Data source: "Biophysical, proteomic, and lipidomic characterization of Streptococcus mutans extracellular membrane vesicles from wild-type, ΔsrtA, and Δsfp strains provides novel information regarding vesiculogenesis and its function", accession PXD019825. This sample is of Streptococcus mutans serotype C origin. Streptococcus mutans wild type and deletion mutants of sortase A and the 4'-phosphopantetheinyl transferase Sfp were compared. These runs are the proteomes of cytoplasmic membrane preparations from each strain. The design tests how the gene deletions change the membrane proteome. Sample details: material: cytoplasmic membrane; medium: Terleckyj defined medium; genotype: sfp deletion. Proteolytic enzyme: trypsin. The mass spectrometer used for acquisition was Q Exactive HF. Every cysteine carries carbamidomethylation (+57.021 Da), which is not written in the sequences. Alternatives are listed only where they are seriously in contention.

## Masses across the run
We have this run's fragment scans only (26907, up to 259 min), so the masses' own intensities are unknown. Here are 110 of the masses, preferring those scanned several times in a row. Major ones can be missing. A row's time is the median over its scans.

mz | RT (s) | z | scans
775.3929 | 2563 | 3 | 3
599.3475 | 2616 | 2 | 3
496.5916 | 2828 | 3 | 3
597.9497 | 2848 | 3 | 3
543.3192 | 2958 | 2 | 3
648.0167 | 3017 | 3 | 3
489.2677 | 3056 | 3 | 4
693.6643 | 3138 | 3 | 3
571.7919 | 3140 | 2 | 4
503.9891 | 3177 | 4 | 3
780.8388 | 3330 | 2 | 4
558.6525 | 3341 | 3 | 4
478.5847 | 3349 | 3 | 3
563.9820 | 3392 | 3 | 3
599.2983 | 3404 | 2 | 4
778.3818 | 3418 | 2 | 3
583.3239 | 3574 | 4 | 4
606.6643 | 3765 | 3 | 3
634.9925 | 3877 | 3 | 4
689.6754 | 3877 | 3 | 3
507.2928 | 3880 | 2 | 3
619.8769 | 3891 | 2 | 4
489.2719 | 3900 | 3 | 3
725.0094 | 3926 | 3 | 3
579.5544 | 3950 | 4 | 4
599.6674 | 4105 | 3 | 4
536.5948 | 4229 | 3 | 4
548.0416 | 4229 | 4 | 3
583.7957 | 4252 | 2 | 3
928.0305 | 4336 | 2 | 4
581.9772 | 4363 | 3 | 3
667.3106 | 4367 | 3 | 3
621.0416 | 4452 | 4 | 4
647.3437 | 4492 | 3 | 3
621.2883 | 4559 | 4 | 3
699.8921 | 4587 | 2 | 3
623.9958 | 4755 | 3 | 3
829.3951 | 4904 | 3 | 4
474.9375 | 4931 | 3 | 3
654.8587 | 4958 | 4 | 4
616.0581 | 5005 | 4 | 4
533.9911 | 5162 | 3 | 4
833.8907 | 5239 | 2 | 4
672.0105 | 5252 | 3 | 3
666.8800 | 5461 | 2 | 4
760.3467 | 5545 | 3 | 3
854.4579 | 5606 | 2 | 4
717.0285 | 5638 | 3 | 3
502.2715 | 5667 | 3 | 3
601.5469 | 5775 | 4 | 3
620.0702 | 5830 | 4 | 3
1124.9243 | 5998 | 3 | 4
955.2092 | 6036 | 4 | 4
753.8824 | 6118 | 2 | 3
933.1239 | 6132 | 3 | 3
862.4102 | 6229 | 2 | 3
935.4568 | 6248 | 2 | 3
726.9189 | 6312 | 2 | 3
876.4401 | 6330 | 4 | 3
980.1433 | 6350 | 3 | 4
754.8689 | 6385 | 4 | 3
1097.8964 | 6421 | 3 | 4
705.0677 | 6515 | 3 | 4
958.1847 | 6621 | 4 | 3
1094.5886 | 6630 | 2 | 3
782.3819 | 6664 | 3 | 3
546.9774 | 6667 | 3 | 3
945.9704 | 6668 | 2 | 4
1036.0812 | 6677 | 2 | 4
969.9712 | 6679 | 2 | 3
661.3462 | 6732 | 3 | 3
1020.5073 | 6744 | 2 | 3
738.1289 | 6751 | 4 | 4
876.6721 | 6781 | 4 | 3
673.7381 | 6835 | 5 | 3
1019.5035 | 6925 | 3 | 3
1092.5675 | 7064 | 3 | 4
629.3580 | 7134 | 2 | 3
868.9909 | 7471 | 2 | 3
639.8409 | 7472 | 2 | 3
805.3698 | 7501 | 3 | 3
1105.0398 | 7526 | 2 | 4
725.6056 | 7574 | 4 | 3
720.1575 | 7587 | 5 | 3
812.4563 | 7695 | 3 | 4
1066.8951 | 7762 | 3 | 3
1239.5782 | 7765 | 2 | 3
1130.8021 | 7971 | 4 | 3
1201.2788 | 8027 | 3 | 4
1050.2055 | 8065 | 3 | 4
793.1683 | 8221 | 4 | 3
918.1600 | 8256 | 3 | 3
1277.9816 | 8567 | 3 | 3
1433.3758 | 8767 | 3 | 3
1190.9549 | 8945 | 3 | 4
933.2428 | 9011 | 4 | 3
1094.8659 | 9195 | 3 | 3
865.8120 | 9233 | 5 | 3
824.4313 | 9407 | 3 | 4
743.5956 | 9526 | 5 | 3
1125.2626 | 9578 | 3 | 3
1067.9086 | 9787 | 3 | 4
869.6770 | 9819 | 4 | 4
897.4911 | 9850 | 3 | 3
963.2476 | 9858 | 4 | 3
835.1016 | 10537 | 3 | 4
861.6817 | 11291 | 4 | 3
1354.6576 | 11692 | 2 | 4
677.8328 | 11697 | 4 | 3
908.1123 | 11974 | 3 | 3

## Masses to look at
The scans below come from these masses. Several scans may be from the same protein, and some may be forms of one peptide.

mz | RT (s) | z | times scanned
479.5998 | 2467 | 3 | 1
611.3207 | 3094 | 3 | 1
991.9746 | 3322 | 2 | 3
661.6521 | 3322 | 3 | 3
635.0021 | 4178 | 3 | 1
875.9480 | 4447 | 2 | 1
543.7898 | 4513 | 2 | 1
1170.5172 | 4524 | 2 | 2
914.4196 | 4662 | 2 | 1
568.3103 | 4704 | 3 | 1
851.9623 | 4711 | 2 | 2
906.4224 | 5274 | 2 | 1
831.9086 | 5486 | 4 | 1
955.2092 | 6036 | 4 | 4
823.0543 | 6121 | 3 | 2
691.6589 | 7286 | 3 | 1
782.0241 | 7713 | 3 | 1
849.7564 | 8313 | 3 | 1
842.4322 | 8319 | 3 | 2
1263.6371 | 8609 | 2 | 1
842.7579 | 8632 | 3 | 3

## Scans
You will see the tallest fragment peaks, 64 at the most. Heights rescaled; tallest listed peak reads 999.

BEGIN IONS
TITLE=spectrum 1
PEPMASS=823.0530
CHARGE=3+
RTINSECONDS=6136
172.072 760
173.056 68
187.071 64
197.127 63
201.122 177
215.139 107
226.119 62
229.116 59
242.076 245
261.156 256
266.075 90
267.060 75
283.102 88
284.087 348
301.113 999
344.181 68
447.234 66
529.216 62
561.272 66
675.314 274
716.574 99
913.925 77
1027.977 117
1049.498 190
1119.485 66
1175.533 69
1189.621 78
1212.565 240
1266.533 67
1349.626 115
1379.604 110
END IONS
Best hit: NGEIDINSFQHYNFLNNWNK
Conf.: confident
Other candidates: none
Source protein: Lipoprotein (IGS65_008920, A0AAX1K2N1)
What each peak is: {"301.113": "b3", "172.072": "b2", "284.087": "b3-NH3", "675.314": "y5", "261.156": "y2", "1212.565": "y9", "1049.498": "y8", "201.122": "internal ID-CO", "1349.626": "y10", "283.102": "b3-H2O", "447.234": "y3", "561.272": "y4", "187.071": "internal GE", "529.216": "b5", "229.116": "internal ID"}

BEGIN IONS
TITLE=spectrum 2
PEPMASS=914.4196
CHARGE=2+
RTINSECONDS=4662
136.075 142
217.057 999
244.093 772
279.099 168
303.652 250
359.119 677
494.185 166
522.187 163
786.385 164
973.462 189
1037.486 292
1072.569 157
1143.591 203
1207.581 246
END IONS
Best hit: NEDYVAVDVAEM(ox)DITK
Conf.: probable
Other candidates: none
Source protein: dTDP-4-dehydrorhamnose reductase (rmlD, O33664)
What each peak is: {"244.093": "b2", "359.119": "b3", "1037.486": "y9", "1207.581": "y11", "1143.591": "y11-CH4SO", "279.099": "internal DY", "494.185": "a4", "522.187": "b4", "136.075": "immonium Y"}

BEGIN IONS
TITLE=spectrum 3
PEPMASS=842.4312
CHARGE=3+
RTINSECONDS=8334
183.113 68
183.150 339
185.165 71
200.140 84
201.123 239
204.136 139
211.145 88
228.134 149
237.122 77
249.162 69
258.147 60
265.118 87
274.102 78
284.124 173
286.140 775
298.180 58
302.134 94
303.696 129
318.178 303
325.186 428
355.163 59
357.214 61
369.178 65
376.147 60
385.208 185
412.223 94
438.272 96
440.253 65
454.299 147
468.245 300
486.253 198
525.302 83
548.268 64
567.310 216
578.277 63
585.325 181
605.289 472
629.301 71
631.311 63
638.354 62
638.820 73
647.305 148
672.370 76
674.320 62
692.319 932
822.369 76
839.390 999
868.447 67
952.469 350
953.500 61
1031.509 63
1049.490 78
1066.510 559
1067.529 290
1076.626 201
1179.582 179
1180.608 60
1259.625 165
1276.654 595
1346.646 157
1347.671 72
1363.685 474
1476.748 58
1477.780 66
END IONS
Best hit: GDLVTVAETYISPINLFSGTENGK
Conf.: confident
Other candidates: none
Source protein: Lipoprotein (IGS65_008920, A0AAX1K2N1)
What each peak is: {"839.390": "y8", "692.319": "y7", "286.140": "b3", "1276.654": "y12", "1066.510": "y10", "1363.685": "y13", "605.289": "y6", "325.186": "internal PIN", "952.469": "y9", "183.150": "internal PI-CO", "318.178": "y3", "468.245": "b5-H2O", "201.123": "internal VT", "567.310": "b6-H2O", "486.253": "b5", "385.208": "b4", "585.325": "b6", "284.124": "internal AET-H2O", "1259.625": "y12-NH3", "1346.646": "y13-NH3", "228.134": "internal IN", "204.136": "y2", "438.272": "internal PINL", "302.134": "internal AET", "211.145": "internal PI", "265.118": "internal TY", "200.140": "internal IN-CO", "1049.490": "y10-NH3", "237.122": "internal TY-CO", "672.370": "internal PINLFS", "822.369": "y8-NH3", "638.820": "y12 2+", "183.113": "internal VT-H2O", "868.447": "b9-H2O", "548.268": "y5", "1031.509": "b10-H2O", "674.320": "y7-H2O", "638.354": "b7-H2O", "357.214": "a4", "258.147": "a3", "1476.748": "y14"}

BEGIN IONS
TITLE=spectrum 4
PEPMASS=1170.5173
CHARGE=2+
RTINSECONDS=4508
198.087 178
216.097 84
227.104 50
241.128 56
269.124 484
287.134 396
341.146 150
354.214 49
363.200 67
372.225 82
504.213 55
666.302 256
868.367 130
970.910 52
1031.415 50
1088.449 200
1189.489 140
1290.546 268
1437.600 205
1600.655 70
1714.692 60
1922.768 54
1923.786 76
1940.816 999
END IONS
Best hit: GGTAIPENYFTTGYSDTSDTSR
Conf.: confident
Other candidates: none
Source protein: DUF6287 domain-containing protein (A0A0H5ATQ9)
What each peak is: {"1940.816": "y17", "269.124": "b4-H2O", "287.134": "b4", "1290.546": "y12", "666.302": "y6", "1437.600": "y13", "1088.449": "y10", "198.087": "b3-H2O", "341.146": "internal PEN", "1189.489": "y11", "868.367": "y8", "216.097": "b3", "1923.786": "y17-NH3", "1600.655": "y14", "363.200": "y3", "1714.692": "y15", "1922.768": "y17-H2O", "970.910": "y17 2+", "227.104": "internal PE", "1031.415": "y9"}

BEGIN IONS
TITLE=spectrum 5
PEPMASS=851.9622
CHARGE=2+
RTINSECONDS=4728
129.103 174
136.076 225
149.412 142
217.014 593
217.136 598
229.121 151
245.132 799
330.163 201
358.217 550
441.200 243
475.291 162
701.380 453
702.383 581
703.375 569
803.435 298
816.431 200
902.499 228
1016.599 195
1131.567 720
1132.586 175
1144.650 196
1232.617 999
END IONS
Best hit: MILITGSNGQLGTELR
Conf.: probable
Other candidates: none
Source protein: dTDP-4-dehydrorhamnose reductase (rmlD, O33664)
What each peak is: {"1232.617": "y12", "245.132": "b2", "1131.567": "y11", "217.136": "a2", "358.217": "b3"}

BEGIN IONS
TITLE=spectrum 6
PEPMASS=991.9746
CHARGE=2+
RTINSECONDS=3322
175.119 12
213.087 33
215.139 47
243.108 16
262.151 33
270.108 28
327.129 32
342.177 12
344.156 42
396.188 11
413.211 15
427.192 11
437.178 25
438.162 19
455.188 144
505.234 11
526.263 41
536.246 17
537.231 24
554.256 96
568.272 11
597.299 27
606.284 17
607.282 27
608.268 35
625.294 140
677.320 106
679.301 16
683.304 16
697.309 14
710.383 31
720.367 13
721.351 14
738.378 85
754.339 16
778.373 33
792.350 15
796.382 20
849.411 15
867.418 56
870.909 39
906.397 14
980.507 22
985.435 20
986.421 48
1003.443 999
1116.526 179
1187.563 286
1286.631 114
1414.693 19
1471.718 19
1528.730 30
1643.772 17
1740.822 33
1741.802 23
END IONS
Best hit: EIPDGGQVAIPNDATNESR
Conf.: confident
Other candidates: none
Source protein: Lipoprotein (IGS65_008920, A0AAX1K2N1)
What each peak is: {"1003.443": "y9", "1187.563": "y11", "1116.526": "y10", "455.188": "internal PDGGQ", "1286.631": "y12", "677.320": "y6", "554.256": "internal PDGGQV", "867.418": "b9", "986.421": "y9-NH3", "215.139": "a2", "870.909": "y17 2+", "262.151": "y2", "1740.822": "y17", "213.087": "internal PD", "778.373": "b8-H2O", "327.129": "internal PND", "1528.730": "y15", "270.108": "internal PDG", "980.507": "b10", "985.435": "y9-H2O", "796.382": "b8", "1414.693": "y13", "1471.718": "y14", "606.284": "y5", "1643.772": "y16", "679.301": "b7-H2O", "243.108": "internal GGQ", "792.350": "y7", "849.411": "b9-H2O", "697.309": "b7", "906.397": "y8", "342.177": "internal GGQV", "175.119": "y1", "505.234": "y4"}

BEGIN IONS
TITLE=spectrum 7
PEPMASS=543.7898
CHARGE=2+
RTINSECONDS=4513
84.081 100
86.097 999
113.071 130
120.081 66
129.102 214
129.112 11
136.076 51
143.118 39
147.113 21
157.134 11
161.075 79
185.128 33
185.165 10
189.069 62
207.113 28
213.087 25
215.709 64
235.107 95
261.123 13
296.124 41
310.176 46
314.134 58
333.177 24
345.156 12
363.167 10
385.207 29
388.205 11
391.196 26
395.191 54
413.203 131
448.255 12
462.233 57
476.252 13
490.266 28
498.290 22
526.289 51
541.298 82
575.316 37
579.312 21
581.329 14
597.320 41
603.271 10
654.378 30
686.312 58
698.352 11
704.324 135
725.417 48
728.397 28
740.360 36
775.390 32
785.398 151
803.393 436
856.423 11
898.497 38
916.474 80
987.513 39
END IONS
Best hit: GMLGFTGIYK
Conf.: probable
Other candidates: none
Source protein: Purine nucleoside phosphorylase DeoD-type (deoD, A0AAX1K441)
What each peak is: {"86.097": "immonium L/I", "129.102": "y1-H2O", "84.081": "immonium K-NH3", "161.075": "a2", "120.081": "immonium F", "189.069": "b2", "136.076": "immonium Y", "310.176": "y2", "898.497": "y8", "728.397": "y6", "147.113": "y1", "581.329": "y5", "363.167": "internal GFTG"}

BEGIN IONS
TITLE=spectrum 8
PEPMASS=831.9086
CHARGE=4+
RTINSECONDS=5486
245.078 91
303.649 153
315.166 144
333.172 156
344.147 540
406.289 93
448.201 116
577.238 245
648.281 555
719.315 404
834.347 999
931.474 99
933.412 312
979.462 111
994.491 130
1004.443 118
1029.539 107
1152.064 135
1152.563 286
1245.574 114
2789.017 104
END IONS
Best hit: VDEVFLQVKPSLVYHCAAYTAVDAAEDEGK
Conf.: probable
Other candidates: none
Source protein: dTDP-4-dehydrorhamnose reductase (rmlD, O33664)
What each peak is: {"834.347": "y8", "648.281": "y6", "344.147": "b3", "719.315": "y7", "933.412": "y9", "1152.563": "b20-NH3 2+", "577.238": "y5", "333.172": "y3", "315.166": "y3-H2O", "1152.064": "b20-H2O 2+", "994.491": "y27 3+", "1004.443": "y10", "448.201": "y4", "245.078": "internal DE"}

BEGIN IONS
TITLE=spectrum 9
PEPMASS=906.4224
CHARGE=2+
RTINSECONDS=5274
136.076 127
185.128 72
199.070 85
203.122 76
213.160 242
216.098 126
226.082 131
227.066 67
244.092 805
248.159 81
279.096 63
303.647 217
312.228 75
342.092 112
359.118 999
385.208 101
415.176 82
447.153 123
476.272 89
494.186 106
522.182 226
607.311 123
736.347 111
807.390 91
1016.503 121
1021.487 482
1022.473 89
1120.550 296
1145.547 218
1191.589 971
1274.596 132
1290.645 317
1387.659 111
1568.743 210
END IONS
Compared with scan 2, this peptide measures about 15.99 Da lighter. The peaks in common include that scan's b2, b3 and b4. Shifted by that mass: that scan's y9 to 1021.487, y11 to 1191.589.
Best hit: NEDYVAVDVAEMDITK
Conf.: confident
Other candidates: none
Source protein: dTDP-4-dehydrorhamnose reductase (rmlD, O33664)
What each peak is: {"359.118": "b3", "1191.589": "y11", "244.092": "b2", "1021.487": "y9", "1290.645": "y12", "1120.550": "y10", "522.182": "b4", "1568.743": "y14", "226.082": "b2-H2O", "136.076": "immonium Y", "216.098": "a2", "607.311": "y5", "447.153": "internal AEMD", "342.092": "b3-NH3", "736.347": "y6", "494.186": "a4", "385.208": "internal VAVD", "807.390": "y7", "476.272": "y4", "248.159": "y2", "227.066": "b2-NH3", "279.096": "internal DY"}
Likely co-fragmented peptide: VLVILEEGNQAAELSAR [z=2] - b2 213.160, b3 312.228, y10 1016.503, y11 1145.547, y12 1274.596

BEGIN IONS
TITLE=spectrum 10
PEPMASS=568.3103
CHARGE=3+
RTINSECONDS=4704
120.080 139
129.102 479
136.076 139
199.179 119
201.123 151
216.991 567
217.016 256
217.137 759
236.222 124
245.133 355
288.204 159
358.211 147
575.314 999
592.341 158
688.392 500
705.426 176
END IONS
Best hit: MILITGSNGQLGTELR
Conf.: probable
Other candidates: none
Source protein: dTDP-4-dehydrorhamnose reductase (rmlD, O33664)
What each peak is: {"575.314": "y5", "217.137": "a2", "688.392": "y6", "245.133": "b2", "288.204": "y2", "358.211": "b3"}

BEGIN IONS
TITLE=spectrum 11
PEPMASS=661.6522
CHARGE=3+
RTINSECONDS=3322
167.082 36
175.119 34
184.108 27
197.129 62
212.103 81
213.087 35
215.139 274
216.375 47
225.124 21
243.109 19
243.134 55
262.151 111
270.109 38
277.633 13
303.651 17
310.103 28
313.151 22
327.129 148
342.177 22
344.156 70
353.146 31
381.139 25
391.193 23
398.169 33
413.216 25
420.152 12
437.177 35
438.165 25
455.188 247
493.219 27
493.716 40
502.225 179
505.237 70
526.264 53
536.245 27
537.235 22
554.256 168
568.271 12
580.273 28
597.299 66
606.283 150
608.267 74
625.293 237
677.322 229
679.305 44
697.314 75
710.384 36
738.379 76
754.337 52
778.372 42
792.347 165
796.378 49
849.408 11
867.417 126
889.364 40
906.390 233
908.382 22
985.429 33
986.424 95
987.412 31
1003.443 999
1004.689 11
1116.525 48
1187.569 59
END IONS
The same neutral mass as scan 6, in a different charge state and at about the same time. The peaks in common include scan 6's y4, y5, y6, y7, y8, y9, y10 and y11.
Best hit: EIPDGGQVAIPNDATNESR
Conf.: confident
Other candidates: none
Source protein: Lipoprotein (IGS65_008920, A0AAX1K2N1)
What each peak is: {"1003.443": "y9", "215.139": "a2", "455.188": "internal PDGGQ", "906.390": "y8", "677.322": "y6", "502.225": "y9 2+", "554.256": "internal PDGGQV", "792.347": "y7", "606.283": "y5", "327.129": "internal PND", "867.417": "b9", "262.151": "y2", "986.424": "y9-NH3", "212.103": "internal PN", "697.314": "b7", "505.237": "y4", "1187.569": "y11", "243.134": "b2", "796.378": "b8", "1116.525": "y10", "679.305": "b7-H2O", "778.372": "b8-H2O", "889.364": "y8-NH3", "493.716": "y9-NH3 2+", "270.109": "internal PDG", "213.087": "internal PD", "175.119": "y1", "398.169": "internal PNDA", "985.429": "y9-H2O", "493.219": "y9-H2O 2+", "184.108": "internal PN-CO", "391.193": "y3", "342.177": "internal GGQV", "225.124": "b2-H2O", "243.109": "internal GGQ", "849.408": "b9-H2O"}

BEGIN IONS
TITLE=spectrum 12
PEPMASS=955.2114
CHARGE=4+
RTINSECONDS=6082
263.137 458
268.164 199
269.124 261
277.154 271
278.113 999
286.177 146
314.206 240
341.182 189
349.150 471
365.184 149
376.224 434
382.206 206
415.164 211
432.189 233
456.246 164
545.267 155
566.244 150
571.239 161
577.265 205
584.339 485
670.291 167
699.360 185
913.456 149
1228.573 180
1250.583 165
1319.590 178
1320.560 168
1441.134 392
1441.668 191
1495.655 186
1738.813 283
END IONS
Best hit: YNATLVYISTDYVFDGEKPVGQEWEVDDKPDPK
Conf.: probable
Other candidates: none
Source protein: dTDP-4-dehydrorhamnose reductase (rmlD, O33664)
What each peak is: {"278.113": "b2", "584.339": "y5", "349.150": "b3", "263.137": "internal VY", "376.224": "internal LVY", "1738.813": "y15", "277.154": "internal YI", "314.206": "internal TLV", "432.189": "b4-H2O", "382.206": "internal PVGQ", "268.164": "internal ATL-H2O", "341.182": "y3-H2O", "699.360": "y6", "1228.573": "y10", "456.246": "y4", "545.267": "b5-H2O", "913.456": "y8", "286.177": "internal ATL"}

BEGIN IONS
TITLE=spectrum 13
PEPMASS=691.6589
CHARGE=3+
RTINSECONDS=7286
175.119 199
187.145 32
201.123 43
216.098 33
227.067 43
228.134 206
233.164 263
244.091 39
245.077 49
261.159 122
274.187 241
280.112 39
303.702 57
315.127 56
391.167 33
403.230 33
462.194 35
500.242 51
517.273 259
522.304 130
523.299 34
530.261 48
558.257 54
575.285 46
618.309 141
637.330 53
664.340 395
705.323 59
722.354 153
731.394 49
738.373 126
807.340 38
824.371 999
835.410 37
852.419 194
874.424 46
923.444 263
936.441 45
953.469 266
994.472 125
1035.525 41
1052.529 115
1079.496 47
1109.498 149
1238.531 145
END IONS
Best hit: FIAENFLEDAVCFNEVR
Conf.: probable
Other candidates: none
Source protein: Purine nucleoside phosphorylase DeoD-type (deoD, A0AAX1K441)
What each peak is: {"824.371": "y6", "664.340": "y5", "233.164": "a2", "923.444": "y7", "517.273": "y4", "274.187": "y2", "175.119": "y1", "722.354": "b6", "1109.498": "y9", "1238.531": "y10", "994.472": "y8", "261.159": "b2", "705.323": "b6-NH3", "315.127": "internal AEN", "558.257": "b5-NH3", "500.242": "y4-NH3", "245.077": "internal ED", "1079.496": "b9", "575.285": "b5", "227.067": "internal ED-H2O", "244.091": "internal EN", "807.340": "y6-NH3", "462.194": "internal AENF", "403.230": "y3", "216.098": "internal EN-CO"}
Likely co-fragmented peptide: VQLVGDDFFVTNTDYLAR [z=3] - b2 228.134, y4 522.304, y5 637.330, y6 738.373, y7 852.419, b8 874.424, y8 953.469, y9 1052.529

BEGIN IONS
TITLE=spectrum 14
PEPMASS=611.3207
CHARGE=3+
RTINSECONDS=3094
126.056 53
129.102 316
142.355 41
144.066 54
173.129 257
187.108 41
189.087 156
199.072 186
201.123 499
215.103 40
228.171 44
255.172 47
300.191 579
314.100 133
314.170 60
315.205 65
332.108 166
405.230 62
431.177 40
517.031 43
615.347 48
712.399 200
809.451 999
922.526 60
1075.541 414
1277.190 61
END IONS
Best hit: DTDVVVKPVDSSQFPAK
Conf.: probable
Other candidates: none
Source protein: dTDP-4-dehydrorhamnose reductase (rmlD, O33664)
What each peak is: {"201.123": "y2-NH3", "1075.541": "y10", "129.102": "y1-H2O", "199.072": "b2-H2O", "332.108": "b3", "189.087": "a2", "314.100": "b3-H2O", "315.205": "y3", "314.170": "internal DVV", "431.177": "b4"}

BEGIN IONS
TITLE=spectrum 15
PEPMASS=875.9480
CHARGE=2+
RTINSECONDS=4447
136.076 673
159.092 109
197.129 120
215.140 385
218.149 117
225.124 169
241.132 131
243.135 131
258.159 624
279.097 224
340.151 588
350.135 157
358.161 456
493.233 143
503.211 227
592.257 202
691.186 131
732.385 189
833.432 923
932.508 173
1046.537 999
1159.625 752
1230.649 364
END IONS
Best hit: ELDYAINVTGTENIAK
Conf.: confident
Other candidates: none
Source protein: dTDP-4-dehydrorhamnose reductase (rmlD, O33664)
What each peak is: {"1046.537": "y10", "833.432": "y8", "1159.625": "y11", "136.076": "immonium Y", "340.151": "b3-H2O", "358.161": "b3", "215.140": "a2", "1230.649": "y12", "503.211": "b4-H2O", "279.097": "internal DY", "592.257": "b5", "732.385": "y7", "932.508": "y9", "225.124": "b2-H2O", "350.135": "internal DYA", "243.135": "b2", "218.149": "y2"}

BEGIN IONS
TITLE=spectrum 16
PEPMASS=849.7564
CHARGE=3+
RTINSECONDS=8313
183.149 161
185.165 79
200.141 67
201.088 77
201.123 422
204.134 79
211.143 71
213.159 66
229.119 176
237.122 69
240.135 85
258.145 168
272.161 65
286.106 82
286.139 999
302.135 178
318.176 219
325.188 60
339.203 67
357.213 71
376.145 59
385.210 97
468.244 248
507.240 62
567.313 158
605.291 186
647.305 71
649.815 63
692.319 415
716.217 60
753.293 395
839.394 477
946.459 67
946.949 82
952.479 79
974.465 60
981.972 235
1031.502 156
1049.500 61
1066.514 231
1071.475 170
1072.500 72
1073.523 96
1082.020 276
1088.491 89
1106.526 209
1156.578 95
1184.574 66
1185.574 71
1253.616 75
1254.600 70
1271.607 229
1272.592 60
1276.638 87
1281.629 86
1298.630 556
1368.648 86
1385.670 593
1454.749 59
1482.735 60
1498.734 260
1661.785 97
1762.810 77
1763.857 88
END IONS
Best hit: no peptide assigned

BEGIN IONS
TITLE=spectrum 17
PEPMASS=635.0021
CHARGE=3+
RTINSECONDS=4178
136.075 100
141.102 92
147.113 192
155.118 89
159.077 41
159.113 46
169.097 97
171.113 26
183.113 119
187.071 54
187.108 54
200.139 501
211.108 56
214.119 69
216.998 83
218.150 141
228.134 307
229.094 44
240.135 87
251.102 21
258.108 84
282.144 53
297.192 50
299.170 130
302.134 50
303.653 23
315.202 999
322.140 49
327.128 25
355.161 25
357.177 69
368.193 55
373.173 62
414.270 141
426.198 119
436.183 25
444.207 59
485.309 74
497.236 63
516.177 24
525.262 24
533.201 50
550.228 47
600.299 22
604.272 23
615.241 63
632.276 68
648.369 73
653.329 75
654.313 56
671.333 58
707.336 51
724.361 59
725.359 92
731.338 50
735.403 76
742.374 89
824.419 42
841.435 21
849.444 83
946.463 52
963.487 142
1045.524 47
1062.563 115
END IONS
Best hit: NLASVDAAVVNNSYAVPAK
Conf.: confident
Other candidates: none
Source protein: Lipoprotein (IGS65_008920, A0AAX1K2N1)
What each peak is: {"315.202": "y3", "200.139": "a2", "228.134": "b2", "147.113": "y1", "963.487": "y9", "414.270": "y4", "218.150": "y2", "299.170": "b3", "1062.563": "y10", "136.075": "immonium Y", "169.097": "internal PA", "141.102": "internal PA-CO", "742.374": "b8", "258.108": "internal DAA", "849.444": "y8", "735.403": "y7", "653.329": "b7-H2O", "485.309": "y5", "648.369": "y6", "357.177": "internal VDAA", "214.119": "internal VN", "373.173": "internal ASVD", "724.361": "b8-H2O", "671.333": "b7", "654.313": "b7-NH3", "211.108": "b2-NH3", "368.193": "b4-H2O", "187.071": "internal DA", "187.108": "internal SV", "282.144": "b3-NH3", "946.463": "y9-NH3", "302.134": "internal SVD", "297.192": "y3-H2O", "322.140": "internal SYA", "1045.524": "y10-NH3", "159.113": "internal SV-CO", "229.094": "internal NN", "824.419": "b9-NH3", "159.077": "internal AS", "171.113": "internal AV", "436.183": "internal NSYA", "600.299": "b6", "841.435": "b9", "251.102": "internal SY"}

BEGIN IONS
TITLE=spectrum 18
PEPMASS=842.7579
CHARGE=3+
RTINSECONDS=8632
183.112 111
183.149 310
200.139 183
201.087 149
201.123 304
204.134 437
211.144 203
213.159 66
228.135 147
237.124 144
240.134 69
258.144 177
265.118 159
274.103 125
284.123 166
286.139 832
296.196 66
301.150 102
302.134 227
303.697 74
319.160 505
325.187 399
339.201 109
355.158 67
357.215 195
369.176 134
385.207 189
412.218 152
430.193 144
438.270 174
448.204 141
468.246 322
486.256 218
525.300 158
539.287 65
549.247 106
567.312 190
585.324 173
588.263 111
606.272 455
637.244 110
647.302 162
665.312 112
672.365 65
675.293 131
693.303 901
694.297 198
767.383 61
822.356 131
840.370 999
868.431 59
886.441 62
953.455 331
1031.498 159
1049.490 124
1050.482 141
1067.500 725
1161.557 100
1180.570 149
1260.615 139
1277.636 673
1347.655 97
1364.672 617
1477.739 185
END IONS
Relative to scan 3, the neutral mass is about 0.98 Da heavier. Recurring here: that scan's b3, b4, b5, b6 and y2. Moved by the same mass: that scan's y3 to 319.160, y5 to 549.247, y6 to 606.272, y7 to 693.303, y8 to 840.370.
Best hit: GDLVTVAETYISPINLFSGTEN(deam)GK
Conf.: confident
Other candidates: none
Source protein: Lipoprotein (IGS65_008920, A0AAX1K2N1)
What each peak is: {"840.370": "y8", "693.303": "y7", "286.139": "b3", "1067.500": "y10", "1277.636": "y12", "1364.672": "y13", "319.160": "y3", "606.272": "y6", "204.134": "y2", "325.187": "internal PIN", "953.455": "y9", "468.246": "b5-H2O", "183.149": "internal PI-CO", "201.123": "internal VT", "302.134": "y3-NH3", "486.256": "b5", "211.144": "internal PI", "357.215": "a4", "567.312": "b6-H2O", "385.207": "b4", "1477.739": "y14", "200.139": "internal IN-CO", "258.144": "a3", "438.270": "internal PINL", "585.324": "b6", "265.118": "internal TY", "1031.498": "b10-H2O", "412.218": "internal SPIN", "201.087": "internal AE", "1180.570": "y11", "228.135": "internal IN", "237.124": "internal TY-CO", "430.193": "y4-H2O", "1050.482": "y10-NH3", "448.204": "y4", "1260.615": "y12-NH3", "675.293": "y7-H2O", "822.356": "y8-H2O", "1049.490": "y10-H2O", "588.263": "y6-H2O", "183.112": "internal VT-H2O", "549.247": "y5", "301.150": "y3-H2O", "213.159": "internal LV", "672.365": "internal PINLFS", "886.441": "b9", "767.383": "b8-H2O", "868.431": "b9-H2O"}

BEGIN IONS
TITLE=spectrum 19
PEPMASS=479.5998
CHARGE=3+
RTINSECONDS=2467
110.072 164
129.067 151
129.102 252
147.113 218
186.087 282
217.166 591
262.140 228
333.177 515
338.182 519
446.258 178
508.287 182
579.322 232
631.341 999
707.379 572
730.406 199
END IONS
Best hit: SIHIGAQVGQIADK
Conf.: confident
Other candidates: none
Source protein: Purine nucleoside phosphorylase DeoD-type (deoD, A0AAX1K441)
What each peak is: {"631.341": "y6", "707.379": "b7", "338.182": "b3", "333.177": "y3", "186.087": "internal GQ", "129.102": "y1-H2O", "579.322": "b6", "262.140": "y2", "147.113": "y1", "730.406": "y7", "508.287": "b5", "446.258": "y4", "110.072": "immonium H", "129.067": "internal GA"}

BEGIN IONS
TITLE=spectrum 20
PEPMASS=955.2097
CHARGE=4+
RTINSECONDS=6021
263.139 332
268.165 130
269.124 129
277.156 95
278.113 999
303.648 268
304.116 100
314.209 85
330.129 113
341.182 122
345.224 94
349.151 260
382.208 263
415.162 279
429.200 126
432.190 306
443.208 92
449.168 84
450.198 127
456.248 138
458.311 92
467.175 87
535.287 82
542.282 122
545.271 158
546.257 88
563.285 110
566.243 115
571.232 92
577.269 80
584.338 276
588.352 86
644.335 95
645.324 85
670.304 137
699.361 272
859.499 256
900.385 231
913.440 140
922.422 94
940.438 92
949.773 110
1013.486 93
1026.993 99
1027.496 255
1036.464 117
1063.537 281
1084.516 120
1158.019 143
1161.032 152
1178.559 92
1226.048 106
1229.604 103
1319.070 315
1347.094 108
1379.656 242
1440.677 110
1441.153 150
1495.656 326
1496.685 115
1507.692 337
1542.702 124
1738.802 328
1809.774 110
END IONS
The same precursor as scan 12. Shared peaks include scan 12's b2, b3, y4, y5, y6 and y15.
Best hit: YNATLVYISTDYVFDGEKPVGQEWEVDDKPDPK
Conf.: probable
Other candidates: none
Source protein: dTDP-4-dehydrorhamnose reductase (rmlD, O33664)
What each peak is: {"278.113": "b2", "1738.802": "y15", "432.190": "b4-H2O", "584.338": "y5", "699.361": "y6", "382.208": "internal PVGQ", "349.151": "b3", "1379.656": "b24-H2O 2+", "545.271": "b5-H2O", "456.248": "y4", "670.304": "y11-H2O 2+", "450.198": "b4", "1542.702": "y13", "341.182": "y3-H2O", "1084.516": "y19 2+", "330.129": "internal VDD", "563.285": "b5", "1440.677": "y25 2+", "304.116": "internal STD", "1026.993": "y18 2+", "644.335": "b6-H2O", "546.257": "b5-NH3", "467.175": "internal STDY", "645.324": "b6-NH3", "314.209": "internal TLV", "449.168": "internal FDGE", "535.287": "a5"}

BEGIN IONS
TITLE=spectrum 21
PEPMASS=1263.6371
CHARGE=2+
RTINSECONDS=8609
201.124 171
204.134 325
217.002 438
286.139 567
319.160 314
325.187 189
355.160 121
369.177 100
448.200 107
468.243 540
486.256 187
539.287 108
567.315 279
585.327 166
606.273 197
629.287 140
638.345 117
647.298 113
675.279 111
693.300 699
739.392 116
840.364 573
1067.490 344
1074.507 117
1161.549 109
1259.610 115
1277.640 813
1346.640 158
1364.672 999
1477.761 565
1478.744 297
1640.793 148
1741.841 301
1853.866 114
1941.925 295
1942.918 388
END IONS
Same neutral mass as scan 18, at another charge and at about the same time. Recurring here: that scan's y4, y6, y7, y8, y10, y12, y13 and y14.
Best hit: GDLVTVAETYISPINLFSGTEN(deam)GK
Conf.: confident
Other candidates: none
Source protein: Lipoprotein (IGS65_008920, A0AAX1K2N1)
What each peak is: {"1364.672": "y13", "1277.640": "y12", "693.300": "y7", "840.364": "y8", "286.139": "b3", "1477.761": "y14", "468.243": "b5-H2O", "1942.918": "y18 isotope", "1067.490": "y10", "204.134": "y2", "319.160": "y3", "1741.841": "y16", "1941.925": "y18", "567.315": "b6-H2O", "606.273": "y6", "325.187": "internal PIN", "486.256": "b5", "201.124": "internal VT", "585.327": "b6", "1346.640": "y13-H2O", "1640.793": "y15", "638.345": "b7-H2O", "739.392": "y14 2+", "1259.610": "y12-H2O", "1853.866": "y17-NH3", "448.200": "y4"}

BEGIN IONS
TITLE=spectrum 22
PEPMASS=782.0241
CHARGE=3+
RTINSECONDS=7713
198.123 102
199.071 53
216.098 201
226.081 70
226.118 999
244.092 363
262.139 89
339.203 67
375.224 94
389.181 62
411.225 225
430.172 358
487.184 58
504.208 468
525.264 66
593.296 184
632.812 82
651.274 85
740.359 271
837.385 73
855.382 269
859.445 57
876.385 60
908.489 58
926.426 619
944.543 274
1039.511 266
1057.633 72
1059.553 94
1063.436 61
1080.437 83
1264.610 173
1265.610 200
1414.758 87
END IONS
Best hit: NEWPQYDFPQIADFSMLDK
Conf.: confident
Other candidates: none
Source protein: Purine nucleoside phosphorylase DeoD-type (deoD, A0AAX1K441)
What each peak is: {"226.118": "internal PQ", "926.426": "y8", "504.208": "internal PQYD", "244.092": "b2", "430.172": "b3", "740.359": "y6", "855.382": "y7", "1039.511": "y9", "216.098": "a2", "1265.610": "y11 isotope", "593.296": "y5", "1264.610": "y11", "198.123": "internal PQ-CO", "375.224": "y3", "262.139": "y2", "651.274": "internal PQYDF", "1080.437": "b8", "632.812": "y11 2+", "837.385": "y7-H2O", "226.081": "b2-H2O", "339.203": "internal PQI", "525.264": "internal PQIAD", "389.181": "internal PQY"}

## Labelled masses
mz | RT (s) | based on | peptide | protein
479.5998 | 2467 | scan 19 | SIHIGAQVGQIADK | deoD
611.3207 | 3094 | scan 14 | DTDVVVKPVDSSQFPAK | rmlD
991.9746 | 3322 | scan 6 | EIPDGGQVAIPNDATNESR | Lipoprotein (A0AAX1K2N1)
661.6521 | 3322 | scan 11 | EIPDGGQVAIPNDATNESR | Lipoprotein (A0AAX1K2N1)
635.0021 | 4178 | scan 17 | NLASVDAAVVNNSYAVPAK | Lipoprotein (A0AAX1K2N1)
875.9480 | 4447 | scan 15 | ELDYAINVTGTENIAK | rmlD
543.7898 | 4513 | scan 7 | GMLGFTGIYK | deoD
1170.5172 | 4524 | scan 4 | GGTAIPENYFTTGYSDTSDTSR | DUF6287 domain-containing protein (A0A0H5ATQ9)
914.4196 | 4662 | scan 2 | NEDYVAVDVAEM(ox)DITK | rmlD
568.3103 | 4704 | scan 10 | MILITGSNGQLGTELR | rmlD
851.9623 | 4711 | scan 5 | MILITGSNGQLGTELR | rmlD
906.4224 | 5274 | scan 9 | NEDYVAVDVAEMDITK | rmlD
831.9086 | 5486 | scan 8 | VDEVFLQVKPSLVYHCAAYTAVDAAEDEGK | rmlD
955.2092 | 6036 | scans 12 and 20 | YNATLVYISTDYVFDGEKPVGQEWEVDDKPDPK | rmlD
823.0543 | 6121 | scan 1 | NGEIDINSFQHYNFLNNWNK | Lipoprotein (A0AAX1K2N1)
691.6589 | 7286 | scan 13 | FIAENFLEDAVCFNEVR | deoD
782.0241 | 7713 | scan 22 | NEWPQYDFPQIADFSMLDK | deoD
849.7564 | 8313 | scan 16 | unknown | -
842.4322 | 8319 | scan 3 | GDLVTVAETYISPINLFSGTENGK | Lipoprotein (A0AAX1K2N1)
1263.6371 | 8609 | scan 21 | GDLVTVAETYISPINLFSGTEN(deam)GK | Lipoprotein (A0AAX1K2N1)
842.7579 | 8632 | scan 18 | GDLVTVAETYISPINLFSGTEN(deam)GK | Lipoprotein (A0AAX1K2N1)

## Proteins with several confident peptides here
- Scans 1, 3, 6, 11, 17, 18 and 21: 4 peptides of Lipoprotein (IGS65_008920, A0AAX1K2N1). These scans cover residues 78-97, 101-124, 132-150 and 196-214 of its 280 residues.
- Scans 2, 5, 8, 9, 10, 12, 14, 15 and 20: 6 peptides of dTDP-4-dehydrorhamnose reductase (rmlD, O33664). These scans cover residues 1-16, 23-38, 42-87, 92-124 and 230-246 of its 284 residues.
- Scans 7, 13, 19 and 22: 4 peptides of Purine nucleoside phosphorylase DeoD-type (deoD, A0AAX1K441). These scans cover residues 2-15, 27-53 and 118-136 of its 234 residues.